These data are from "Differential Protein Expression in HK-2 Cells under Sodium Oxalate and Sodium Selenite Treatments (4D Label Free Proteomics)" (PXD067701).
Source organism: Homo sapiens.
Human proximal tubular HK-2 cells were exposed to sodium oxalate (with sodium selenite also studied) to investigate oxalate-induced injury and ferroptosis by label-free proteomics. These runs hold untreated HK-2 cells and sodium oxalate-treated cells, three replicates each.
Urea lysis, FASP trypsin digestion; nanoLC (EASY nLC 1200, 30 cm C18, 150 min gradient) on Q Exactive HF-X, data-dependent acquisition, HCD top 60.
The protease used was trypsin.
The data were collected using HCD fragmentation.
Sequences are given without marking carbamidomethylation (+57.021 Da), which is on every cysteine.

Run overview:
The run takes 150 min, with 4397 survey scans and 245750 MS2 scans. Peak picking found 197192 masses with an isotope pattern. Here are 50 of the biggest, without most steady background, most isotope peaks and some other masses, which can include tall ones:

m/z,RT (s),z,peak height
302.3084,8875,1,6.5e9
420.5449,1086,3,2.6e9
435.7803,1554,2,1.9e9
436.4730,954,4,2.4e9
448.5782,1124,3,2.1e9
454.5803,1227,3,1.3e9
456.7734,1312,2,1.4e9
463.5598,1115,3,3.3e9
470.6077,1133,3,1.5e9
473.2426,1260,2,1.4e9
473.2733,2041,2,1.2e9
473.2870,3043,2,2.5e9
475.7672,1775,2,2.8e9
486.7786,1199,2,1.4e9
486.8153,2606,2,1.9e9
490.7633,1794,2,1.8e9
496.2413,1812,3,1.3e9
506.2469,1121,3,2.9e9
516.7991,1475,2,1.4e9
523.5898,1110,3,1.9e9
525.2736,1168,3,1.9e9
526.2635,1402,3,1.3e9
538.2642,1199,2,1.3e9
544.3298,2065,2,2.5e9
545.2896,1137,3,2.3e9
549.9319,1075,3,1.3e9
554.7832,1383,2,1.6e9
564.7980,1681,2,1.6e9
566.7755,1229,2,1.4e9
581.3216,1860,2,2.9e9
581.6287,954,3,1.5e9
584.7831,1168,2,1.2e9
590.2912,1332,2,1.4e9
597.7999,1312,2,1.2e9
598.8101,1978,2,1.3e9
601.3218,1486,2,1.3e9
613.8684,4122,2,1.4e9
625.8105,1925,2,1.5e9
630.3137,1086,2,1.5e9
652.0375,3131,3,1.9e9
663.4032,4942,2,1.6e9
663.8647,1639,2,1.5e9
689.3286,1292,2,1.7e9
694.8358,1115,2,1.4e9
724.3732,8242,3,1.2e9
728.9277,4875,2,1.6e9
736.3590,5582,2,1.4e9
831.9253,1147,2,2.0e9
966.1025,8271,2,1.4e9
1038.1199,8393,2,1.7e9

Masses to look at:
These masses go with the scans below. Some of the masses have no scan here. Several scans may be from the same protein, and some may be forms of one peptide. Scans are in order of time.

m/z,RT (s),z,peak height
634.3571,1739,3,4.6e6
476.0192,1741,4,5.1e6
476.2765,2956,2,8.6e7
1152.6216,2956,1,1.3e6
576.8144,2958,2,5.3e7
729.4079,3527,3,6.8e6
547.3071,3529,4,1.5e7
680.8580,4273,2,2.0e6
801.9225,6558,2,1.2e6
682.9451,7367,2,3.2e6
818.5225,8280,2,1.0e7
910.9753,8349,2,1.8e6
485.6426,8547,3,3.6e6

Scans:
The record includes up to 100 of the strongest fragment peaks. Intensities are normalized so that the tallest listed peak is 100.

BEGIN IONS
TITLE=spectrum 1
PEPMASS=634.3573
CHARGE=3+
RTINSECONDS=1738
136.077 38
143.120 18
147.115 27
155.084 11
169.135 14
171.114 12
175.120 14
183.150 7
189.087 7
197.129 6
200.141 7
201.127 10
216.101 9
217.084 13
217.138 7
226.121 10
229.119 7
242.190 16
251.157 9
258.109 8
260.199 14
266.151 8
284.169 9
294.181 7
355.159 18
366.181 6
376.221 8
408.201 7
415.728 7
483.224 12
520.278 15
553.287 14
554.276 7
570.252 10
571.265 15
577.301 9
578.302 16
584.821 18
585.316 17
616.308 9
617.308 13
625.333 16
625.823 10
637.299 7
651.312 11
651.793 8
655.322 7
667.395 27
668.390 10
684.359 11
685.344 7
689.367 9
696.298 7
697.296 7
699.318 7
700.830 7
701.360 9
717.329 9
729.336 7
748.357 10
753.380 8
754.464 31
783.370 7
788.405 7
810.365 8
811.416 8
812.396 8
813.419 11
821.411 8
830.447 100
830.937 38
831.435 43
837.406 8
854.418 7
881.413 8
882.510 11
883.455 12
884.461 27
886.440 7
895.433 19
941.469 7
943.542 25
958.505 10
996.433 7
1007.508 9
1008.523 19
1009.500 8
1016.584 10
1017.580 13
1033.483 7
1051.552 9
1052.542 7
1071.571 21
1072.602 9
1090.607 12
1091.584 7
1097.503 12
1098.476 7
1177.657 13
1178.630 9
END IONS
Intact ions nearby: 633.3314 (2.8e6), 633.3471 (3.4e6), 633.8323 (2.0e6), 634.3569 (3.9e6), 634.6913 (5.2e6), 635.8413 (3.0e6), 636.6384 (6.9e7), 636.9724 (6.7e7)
Identified fragments: y_1 (147.115), y_2 (260.199), y_6 (667.395), y_7 (830.447), y_7++ (415.728), y_8 (943.542), y_9 (1090.607), y_10 (1177.657), y_13++ (753.380), b_2 (242.190), b_8 (811.416), b_9 (958.505), b_10 (1071.571), b_15++ (821.411), y_7-NH3 (813.419), b_9-NH3 (941.469), PGA internal (226.121), GAE internal (258.109), GNHV internal (408.201), PGAEQ internal (483.224), PGAEQS internal (570.252), imm Y (136.077)
Best hit: IKPGAEQSFLYGNHVLK
Confidence: 99%
Source protein: 60S ribosome subunit biogenesis protein NIP7 homolog (NIP7, Q9Y221)

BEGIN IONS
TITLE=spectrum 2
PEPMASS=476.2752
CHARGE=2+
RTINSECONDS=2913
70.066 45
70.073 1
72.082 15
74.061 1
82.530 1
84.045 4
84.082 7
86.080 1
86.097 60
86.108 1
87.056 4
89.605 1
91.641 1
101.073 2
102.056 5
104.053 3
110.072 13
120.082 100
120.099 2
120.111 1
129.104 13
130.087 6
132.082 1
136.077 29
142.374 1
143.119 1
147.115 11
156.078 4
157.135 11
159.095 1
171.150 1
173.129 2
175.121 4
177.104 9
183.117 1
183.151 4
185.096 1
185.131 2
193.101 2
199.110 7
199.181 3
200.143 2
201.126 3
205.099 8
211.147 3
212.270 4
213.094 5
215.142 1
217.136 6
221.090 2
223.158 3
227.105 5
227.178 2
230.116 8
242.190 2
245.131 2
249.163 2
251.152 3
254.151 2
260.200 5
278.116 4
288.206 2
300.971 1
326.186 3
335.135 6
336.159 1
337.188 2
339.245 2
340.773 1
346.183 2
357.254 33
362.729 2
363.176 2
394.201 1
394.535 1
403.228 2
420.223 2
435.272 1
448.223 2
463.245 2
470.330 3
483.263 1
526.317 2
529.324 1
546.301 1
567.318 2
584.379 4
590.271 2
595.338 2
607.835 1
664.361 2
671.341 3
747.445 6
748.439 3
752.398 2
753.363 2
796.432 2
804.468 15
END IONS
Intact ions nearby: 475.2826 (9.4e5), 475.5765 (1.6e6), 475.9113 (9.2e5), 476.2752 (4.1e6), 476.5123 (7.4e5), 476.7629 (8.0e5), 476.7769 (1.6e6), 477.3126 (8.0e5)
Identified fragments: y_1 (147.115), y_2 (260.200), y_3 (357.254), y_4 (470.330), y_5 (584.379), y_6 (747.445), y_7 (804.468), b_2 (205.099), y_1-H2O (129.104), y_1-NH3 (130.087), y_2-H2O (242.190), a_2 (177.104), IP-CO internal (183.151), IP internal (211.147), YN internal (278.116), GYN internal (335.135), GYNI internal (448.223), imm P (70.066), imm K-NH3 (84.082), imm L/I (86.097), imm N (87.056), imm F (120.082), imm Y (136.077)
Best hit: FGYNIPLK
Confidence: 99%
Source protein: Proteasome subunit alpha type-3 (PSMA3, P25788)

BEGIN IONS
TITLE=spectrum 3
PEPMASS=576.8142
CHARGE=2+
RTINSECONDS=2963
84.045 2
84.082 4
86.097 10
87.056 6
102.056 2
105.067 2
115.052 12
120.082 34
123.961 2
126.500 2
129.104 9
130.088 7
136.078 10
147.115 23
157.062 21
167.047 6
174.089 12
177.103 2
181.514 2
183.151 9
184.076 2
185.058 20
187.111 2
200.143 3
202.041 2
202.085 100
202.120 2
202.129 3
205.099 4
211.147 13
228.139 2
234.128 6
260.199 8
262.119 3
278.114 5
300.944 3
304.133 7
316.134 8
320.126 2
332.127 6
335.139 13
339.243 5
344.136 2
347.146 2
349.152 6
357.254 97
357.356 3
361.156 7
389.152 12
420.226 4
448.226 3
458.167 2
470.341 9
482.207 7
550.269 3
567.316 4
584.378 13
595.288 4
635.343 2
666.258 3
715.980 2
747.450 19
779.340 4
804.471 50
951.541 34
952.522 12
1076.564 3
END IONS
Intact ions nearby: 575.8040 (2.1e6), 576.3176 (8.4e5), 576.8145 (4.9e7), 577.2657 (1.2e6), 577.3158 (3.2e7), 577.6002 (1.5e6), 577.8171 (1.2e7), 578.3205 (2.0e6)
Relative to scan 2, the neutral mass is about 201.08 Da heavier. Shared peaks include that scan's y_1, y_2, y_3, y_4, y_5, y_6 and y_7.
Identified fragments: y_1 (147.115), y_2 (260.199), y_3 (357.254), y_4 (470.341), y_5 (584.378), y_6 (747.450), y_7 (804.471), y_8 (951.541), b_2 (202.085), b_3 (349.152), y_1-H2O (129.104), y_1-NH3 (130.088), y_3-H2O (339.243), b_2-H2O (184.076), b_2-NH3 (185.058), b_3-NH3 (332.127), b_4-NH3 (389.152), b_6-NH3 (666.258), b_7-NH3 (779.340), a_2 (174.089), FG-CO internal (177.103), IP-CO internal (183.151), NI-CO internal (200.143), FG internal (205.099), IP internal (211.147), NI internal (228.139), GYN internal (335.139), GYNI internal (448.226), NFGY internal (482.207), imm K-NH3 (84.082), imm L/I (86.097), imm N (87.056), imm F (120.082), imm Y (136.078)
Best hit: SNFGYNIPLK
Confidence: 99%
Source protein: Proteasome subunit alpha type-3 (PSMA3, P25788)

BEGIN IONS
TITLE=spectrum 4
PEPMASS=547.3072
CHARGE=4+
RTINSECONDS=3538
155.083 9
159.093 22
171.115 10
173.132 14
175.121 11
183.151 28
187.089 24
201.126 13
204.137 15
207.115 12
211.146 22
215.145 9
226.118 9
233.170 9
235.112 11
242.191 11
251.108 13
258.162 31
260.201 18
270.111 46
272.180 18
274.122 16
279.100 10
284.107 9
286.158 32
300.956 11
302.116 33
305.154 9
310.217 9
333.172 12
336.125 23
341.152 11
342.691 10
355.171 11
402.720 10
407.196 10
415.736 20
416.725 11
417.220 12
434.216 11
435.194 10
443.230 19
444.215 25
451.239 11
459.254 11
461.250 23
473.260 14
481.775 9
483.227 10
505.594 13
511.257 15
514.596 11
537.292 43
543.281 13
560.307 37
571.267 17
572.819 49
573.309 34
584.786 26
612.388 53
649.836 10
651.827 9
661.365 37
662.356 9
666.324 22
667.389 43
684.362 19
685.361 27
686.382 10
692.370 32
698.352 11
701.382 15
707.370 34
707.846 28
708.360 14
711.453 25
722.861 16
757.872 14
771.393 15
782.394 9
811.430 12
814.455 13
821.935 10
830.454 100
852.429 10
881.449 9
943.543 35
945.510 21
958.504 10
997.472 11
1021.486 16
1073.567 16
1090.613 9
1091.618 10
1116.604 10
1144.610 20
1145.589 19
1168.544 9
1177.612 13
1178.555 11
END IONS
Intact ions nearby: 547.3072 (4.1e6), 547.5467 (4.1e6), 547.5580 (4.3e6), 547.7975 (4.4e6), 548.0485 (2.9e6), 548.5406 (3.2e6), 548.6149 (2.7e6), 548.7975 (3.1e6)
Compared with scan 1, the neutral mass is about 285.15 Da heavier. Recurring here: scan 1's y_2, y_6, y_7, y_7++, y_8 and y_9.
Identified fragments: y_2 (260.201), y_6 (667.389), y_7 (830.454), y_7++ (415.736), y_8 (943.543), y_9 (1090.613), b_2 (286.158), y_9-NH3 (1073.567), y_9-NH3++ (537.292), y_15-NH3++ (821.935), a_2 (258.162), PGAEQ internal (483.227), SFLY internal (511.257), imm W (159.093), y_9 13C (1091.618)
Best hit: VWIKPGAEQSFLYGNHVLK
Confidence: 90%
Source protein: 60S ribosome subunit biogenesis protein NIP7 homolog (NIP7, Q9Y221)

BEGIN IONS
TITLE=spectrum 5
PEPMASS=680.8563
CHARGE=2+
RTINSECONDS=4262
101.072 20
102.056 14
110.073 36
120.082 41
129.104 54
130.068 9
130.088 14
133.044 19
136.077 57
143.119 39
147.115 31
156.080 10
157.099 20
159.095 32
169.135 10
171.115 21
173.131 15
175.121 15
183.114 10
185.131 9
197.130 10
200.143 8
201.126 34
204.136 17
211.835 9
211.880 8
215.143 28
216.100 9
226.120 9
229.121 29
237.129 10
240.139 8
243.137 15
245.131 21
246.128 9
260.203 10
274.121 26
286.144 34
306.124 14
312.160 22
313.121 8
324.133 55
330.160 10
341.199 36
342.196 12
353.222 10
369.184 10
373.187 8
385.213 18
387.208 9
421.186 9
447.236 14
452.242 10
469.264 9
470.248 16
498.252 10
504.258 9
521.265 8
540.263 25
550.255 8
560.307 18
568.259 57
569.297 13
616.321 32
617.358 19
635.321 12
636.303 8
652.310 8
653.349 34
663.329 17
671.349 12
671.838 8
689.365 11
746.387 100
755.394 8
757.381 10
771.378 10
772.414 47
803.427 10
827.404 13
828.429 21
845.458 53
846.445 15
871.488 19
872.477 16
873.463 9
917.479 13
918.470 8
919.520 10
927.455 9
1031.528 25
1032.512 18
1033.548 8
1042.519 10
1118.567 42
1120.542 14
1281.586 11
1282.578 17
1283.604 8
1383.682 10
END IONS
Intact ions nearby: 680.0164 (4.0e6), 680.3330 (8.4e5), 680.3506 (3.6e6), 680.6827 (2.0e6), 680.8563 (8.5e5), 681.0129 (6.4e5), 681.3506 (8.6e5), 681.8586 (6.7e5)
Identified fragments: y_1 (175.121), y_4 (447.236), y_6 (689.365), y_7 (746.387), y_8 (845.458), y_9 (1031.528), y_10 (1118.567), y_11++ (616.321), b_2 (243.137), y_6-H2O (671.349), y_8-NH3 (828.429), b_3-H2O (312.160), a_1 (102.056), a_2 (215.143), parent-H2O++ (671.838), VGE internal (286.144), LSW internal (387.208), imm W (159.095)
Best hit: ELSWVGELTNGR
Confidence: 99%
Source protein: Proteasome subunit alpha type-3 (PSMA3, P25788)

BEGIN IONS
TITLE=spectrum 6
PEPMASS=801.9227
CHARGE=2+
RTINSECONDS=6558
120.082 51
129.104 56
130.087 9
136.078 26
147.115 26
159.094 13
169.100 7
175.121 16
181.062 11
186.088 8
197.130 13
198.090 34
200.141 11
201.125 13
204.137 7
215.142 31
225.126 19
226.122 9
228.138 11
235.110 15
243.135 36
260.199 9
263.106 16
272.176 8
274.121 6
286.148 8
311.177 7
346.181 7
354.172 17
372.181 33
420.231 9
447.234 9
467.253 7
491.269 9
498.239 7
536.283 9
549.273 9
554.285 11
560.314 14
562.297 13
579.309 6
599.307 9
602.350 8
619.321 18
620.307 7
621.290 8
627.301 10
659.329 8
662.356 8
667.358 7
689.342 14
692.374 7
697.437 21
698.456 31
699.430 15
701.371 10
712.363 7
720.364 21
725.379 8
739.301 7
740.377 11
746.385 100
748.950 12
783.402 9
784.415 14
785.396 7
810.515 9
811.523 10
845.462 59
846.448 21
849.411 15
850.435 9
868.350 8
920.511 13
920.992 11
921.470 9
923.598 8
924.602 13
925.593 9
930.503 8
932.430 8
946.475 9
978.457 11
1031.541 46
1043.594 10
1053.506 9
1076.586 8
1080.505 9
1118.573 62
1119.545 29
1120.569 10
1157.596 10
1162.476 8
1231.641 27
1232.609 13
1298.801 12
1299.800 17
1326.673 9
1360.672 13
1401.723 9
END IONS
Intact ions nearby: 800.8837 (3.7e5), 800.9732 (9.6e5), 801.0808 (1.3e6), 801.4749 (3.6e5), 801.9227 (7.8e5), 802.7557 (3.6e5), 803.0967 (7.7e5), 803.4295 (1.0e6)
Against scan 5, this peptide measures about 242.13 Da heavier. Recurring here: scan 5's b_2, y_1, y_4, y_7, y_8, y_9 and y_10.
Identified fragments: y_1 (175.121), y_3 (346.181), y_4 (447.234), y_5 (560.314), y_7 (746.385), y_8 (845.462), y_9 (1031.541), y_10 (1118.573), y_11 (1231.641), y_12 (1360.672), b_2 (243.135), b_3 (372.181), b_2-H2O (225.126), b_3-H2O (354.172), b_4-H2O (467.253), b_5-H2O (554.285), b_6-H2O (740.377), a_2 (215.142), imm W (159.094)
Best hit: ELELSWVGELTNGR
Confidence: 99%
Source protein: Proteasome subunit alpha type-3 (PSMA3, P25788)

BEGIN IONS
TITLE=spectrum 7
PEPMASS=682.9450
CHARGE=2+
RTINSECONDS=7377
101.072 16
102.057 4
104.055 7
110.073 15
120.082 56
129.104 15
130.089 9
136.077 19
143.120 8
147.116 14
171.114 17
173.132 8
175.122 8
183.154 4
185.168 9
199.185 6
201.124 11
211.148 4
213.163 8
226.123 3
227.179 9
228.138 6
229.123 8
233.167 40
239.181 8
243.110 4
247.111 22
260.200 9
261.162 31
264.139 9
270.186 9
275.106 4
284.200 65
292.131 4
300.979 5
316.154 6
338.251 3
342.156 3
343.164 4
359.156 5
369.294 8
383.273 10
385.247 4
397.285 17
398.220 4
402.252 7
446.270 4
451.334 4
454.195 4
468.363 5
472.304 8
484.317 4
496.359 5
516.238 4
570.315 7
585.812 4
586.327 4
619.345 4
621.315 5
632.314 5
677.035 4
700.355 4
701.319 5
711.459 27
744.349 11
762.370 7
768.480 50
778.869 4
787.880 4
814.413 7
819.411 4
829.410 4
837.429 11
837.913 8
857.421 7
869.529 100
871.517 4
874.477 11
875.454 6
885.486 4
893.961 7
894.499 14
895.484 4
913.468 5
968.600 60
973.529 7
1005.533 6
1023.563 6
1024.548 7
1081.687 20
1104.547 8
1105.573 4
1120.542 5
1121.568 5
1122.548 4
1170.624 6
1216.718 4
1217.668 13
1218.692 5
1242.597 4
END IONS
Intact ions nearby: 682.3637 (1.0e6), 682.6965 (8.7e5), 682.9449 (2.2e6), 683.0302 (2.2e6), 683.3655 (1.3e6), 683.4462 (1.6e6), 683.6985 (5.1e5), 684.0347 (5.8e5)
Identified fragments: y_1 (175.122), y_3 (402.252), y_6 (711.459), y_7 (768.480), y_8 (869.529), y_9 (968.600), y_10 (1081.687), b_2 (171.114), b_3 (284.200), b_4 (397.285), b_5 (496.359), a_2 (143.120), a_5 (468.363)
Best hit: GLLLVTGPLVLNR
Confidence: 99%
Source protein: Large ribosomal subunit protein eL6 (RPL6, Q02878)

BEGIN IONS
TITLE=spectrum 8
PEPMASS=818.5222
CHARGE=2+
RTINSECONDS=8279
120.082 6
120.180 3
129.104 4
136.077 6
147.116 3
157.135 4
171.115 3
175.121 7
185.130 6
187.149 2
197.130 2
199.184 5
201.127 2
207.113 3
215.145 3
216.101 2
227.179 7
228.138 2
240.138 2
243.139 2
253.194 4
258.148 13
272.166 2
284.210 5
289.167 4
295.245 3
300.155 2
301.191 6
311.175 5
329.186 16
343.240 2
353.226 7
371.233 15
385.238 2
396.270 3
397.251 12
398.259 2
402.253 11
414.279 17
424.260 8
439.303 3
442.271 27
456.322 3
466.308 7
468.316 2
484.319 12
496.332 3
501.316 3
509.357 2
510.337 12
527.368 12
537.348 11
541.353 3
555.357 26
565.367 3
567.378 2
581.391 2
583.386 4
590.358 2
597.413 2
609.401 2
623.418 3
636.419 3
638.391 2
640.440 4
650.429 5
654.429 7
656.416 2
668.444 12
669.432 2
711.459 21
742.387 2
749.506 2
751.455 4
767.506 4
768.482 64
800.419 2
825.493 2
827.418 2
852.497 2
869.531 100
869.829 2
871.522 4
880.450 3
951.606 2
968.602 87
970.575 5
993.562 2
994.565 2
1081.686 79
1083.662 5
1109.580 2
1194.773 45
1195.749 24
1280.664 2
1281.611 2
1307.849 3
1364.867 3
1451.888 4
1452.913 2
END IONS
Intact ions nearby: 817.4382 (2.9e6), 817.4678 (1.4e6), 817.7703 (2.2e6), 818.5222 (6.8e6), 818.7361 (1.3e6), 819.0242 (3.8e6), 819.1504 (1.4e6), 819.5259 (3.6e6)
Relative to scan 7, this peptide measures about 271.15 Da heavier. The peaks in common include scan 7's y_1, y_3, y_6, y_7, y_8, y_9 and y_10. Moved by the same mass: scan 7's b_2 to 442.271 (b_5 here), b_3 to 555.357 (b_6 here), b_4 to 668.444 (b_7 here), b_5 to 767.506 (b_8 here).
Identified fragments: y_1 (175.121), y_2 (289.167), y_3 (402.253), y_4 (501.316), y_6 (711.459), y_7 (768.482), y_8 (869.531), y_9 (968.602), y_10 (1081.686), y_10++ (541.353), y_11 (1194.773), y_12 (1307.849), y_12++ (654.429), y_13 (1364.867), y_14 (1451.888), b_2 (185.130), b_3 (272.166), b_4 (329.186), b_5 (442.271), b_6 (555.357), b_7 (668.444), b_8 (767.506), y_7-NH3 (751.455), y_8-NH3 (852.497), b_4-H2O (311.175), b_5-H2O (424.260), b_6-H2O (537.348), b_7-H2O (650.429), b_8-H2O (749.506), a_2 (157.135), a_4 (301.191), GL internal (171.115), LL-CO internal (199.184), VT internal (201.127), ASG internal (216.101), LL internal (227.179), LN internal (228.138), SGL-H2O internal (240.138), SGL internal (258.148), SGLL internal (371.233)
Best hit: LASGLLLVTGPLVLNR
Confidence: 99%
Source protein: Large ribosomal subunit protein eL6 (RPL6, Q02878)

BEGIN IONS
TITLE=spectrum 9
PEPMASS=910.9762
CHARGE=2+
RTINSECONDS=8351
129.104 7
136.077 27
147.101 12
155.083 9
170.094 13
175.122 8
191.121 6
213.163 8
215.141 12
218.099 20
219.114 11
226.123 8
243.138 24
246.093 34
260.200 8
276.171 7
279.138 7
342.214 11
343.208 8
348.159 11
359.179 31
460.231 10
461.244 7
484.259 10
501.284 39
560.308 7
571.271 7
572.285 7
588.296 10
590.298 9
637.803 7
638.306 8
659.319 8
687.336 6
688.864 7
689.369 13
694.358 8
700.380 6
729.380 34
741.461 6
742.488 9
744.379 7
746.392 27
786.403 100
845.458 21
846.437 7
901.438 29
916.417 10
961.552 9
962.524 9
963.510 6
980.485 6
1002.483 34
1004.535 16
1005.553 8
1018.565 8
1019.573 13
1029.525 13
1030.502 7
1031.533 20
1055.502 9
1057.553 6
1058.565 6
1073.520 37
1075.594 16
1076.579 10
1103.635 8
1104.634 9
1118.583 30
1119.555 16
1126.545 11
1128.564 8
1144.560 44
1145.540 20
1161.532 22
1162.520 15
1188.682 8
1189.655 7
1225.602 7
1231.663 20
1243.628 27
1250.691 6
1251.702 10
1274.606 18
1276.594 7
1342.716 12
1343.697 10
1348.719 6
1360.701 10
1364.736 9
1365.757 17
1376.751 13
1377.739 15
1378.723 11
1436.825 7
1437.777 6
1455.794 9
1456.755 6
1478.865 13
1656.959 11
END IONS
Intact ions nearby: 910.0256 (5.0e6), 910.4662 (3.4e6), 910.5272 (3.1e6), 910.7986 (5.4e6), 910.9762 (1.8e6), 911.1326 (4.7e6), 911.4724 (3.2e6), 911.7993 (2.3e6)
Against scan 6, the neutral mass is about 218.11 Da heavier. Shared peaks include scan 6's y_1, y_5, y_7, y_8, y_9, y_10, y_11 and y_12. Moved by the same mass: scan 6's b_2 to 461.244 (b_4 here), b_3 to 590.298 (b_5 here).
Identified fragments: y_1 (175.122), y_5 (560.308), y_6 (689.369), y_7 (746.392), y_8 (845.458), y_9 (1031.533), y_10 (1118.583), y_11 (1231.663), y_12 (1360.701), b_2 (219.114), b_3 (348.159), b_4 (461.244), b_5 (590.298), y_12-H2O (1342.716), y_12-NH3 (1343.697), y_13-H2O (1455.794), y_13-NH3 (1456.755), b_5-H2O (572.285), b_9-H2O (1057.553), b_11-H2O (1243.628), a_2 (191.121), b_9-H2O 13C (1058.565)
Best hit: AFELELSWVGELTNGR
Confidence: 90%
Source protein: Proteasome subunit alpha type-3 (PSMA3, P25788)

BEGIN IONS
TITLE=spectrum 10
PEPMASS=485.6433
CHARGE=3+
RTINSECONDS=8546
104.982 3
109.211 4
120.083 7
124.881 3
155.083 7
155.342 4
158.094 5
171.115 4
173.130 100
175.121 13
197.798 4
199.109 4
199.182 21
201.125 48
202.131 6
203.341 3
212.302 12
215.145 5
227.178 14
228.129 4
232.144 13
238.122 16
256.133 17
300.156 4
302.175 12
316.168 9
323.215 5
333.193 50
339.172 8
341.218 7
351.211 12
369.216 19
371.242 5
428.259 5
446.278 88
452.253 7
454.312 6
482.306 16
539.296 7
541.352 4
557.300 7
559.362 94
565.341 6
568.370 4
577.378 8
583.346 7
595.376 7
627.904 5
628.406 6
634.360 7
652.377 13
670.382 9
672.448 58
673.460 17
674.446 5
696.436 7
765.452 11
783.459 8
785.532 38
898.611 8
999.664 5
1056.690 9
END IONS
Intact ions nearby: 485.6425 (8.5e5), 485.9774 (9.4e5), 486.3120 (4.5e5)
Identified fragments: y_1 (175.121), y_2 (232.144), y_3 (333.193), y_4 (446.278), y_5 (559.362), y_6 (672.448), y_7 (785.532), y_8 (898.611), y_9 (999.664), y_10 (1056.690), y_11++ (577.378), y_12++ (627.904), b_2 (201.125), b_3 (302.175), b_6 (557.300), b_7 (670.382), y_1-NH3 (158.094), y_3-NH3 (316.168), y_5-H2O (541.352), y_11-H2O++ (568.370), b_6-H2O (539.296), b_7-H2O (652.377), b_8-H2O (765.452), a_2 (173.130), PG internal (155.083), TP-CO internal (171.115), TP internal (199.109), IL-CO internal (199.182), IL internal (227.178), TPG-H2O internal (238.122), TPG internal (256.133), ITPG internal (369.216), PGTIL internal (482.306), b_2 13C (202.131), y_12++ 13C (628.406)
Best hit: SITPGTILIILTGR
Confidence: 99%
Source protein: Large ribosomal subunit protein eL6 (RPL6, Q02878)

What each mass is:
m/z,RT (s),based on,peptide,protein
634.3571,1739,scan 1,IKPGAEQSFLYGNHVLK,NIP7
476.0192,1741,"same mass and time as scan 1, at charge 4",IKPGAEQSFLYGNHVLK,NIP7
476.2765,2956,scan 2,FGYNIPLK,PSMA3
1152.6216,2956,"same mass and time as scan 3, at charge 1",SNFGYNIPLK,PSMA3
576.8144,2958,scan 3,SNFGYNIPLK,PSMA3
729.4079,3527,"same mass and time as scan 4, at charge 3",VWIKPGAEQSFLYGNHVLK,NIP7
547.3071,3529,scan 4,VWIKPGAEQSFLYGNHVLK,NIP7
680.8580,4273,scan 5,ELSWVGELTNGR,PSMA3
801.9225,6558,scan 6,ELELSWVGELTNGR,PSMA3
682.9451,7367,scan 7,GLLLVTGPLVLNR,RPL6
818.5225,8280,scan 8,LASGLLLVTGPLVLNR,RPL6
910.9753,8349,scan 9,AFELELSWVGELTNGR,PSMA3
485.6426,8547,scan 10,SITPGTILIILTGR,RPL6

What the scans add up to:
- Scans 1 and 4: 2 peptides of 60S ribosome subunit biogenesis protein NIP7 homolog (NIP7, Q9Y221). These scans cover residues 97-115 of its 180 residues.
- Scans 2, 3, 5, 6 and 9: 5 peptides of Proteasome subunit alpha type-3 (PSMA3, P25788). These scans cover residues 101-110 and 209-224 of its 255 residues.
- Scans 7, 8 and 10: 3 peptides of Large ribosomal subunit protein eL6 (RPL6, Q02878). These scans cover residues 143-156 and 168-183 of its 288 residues.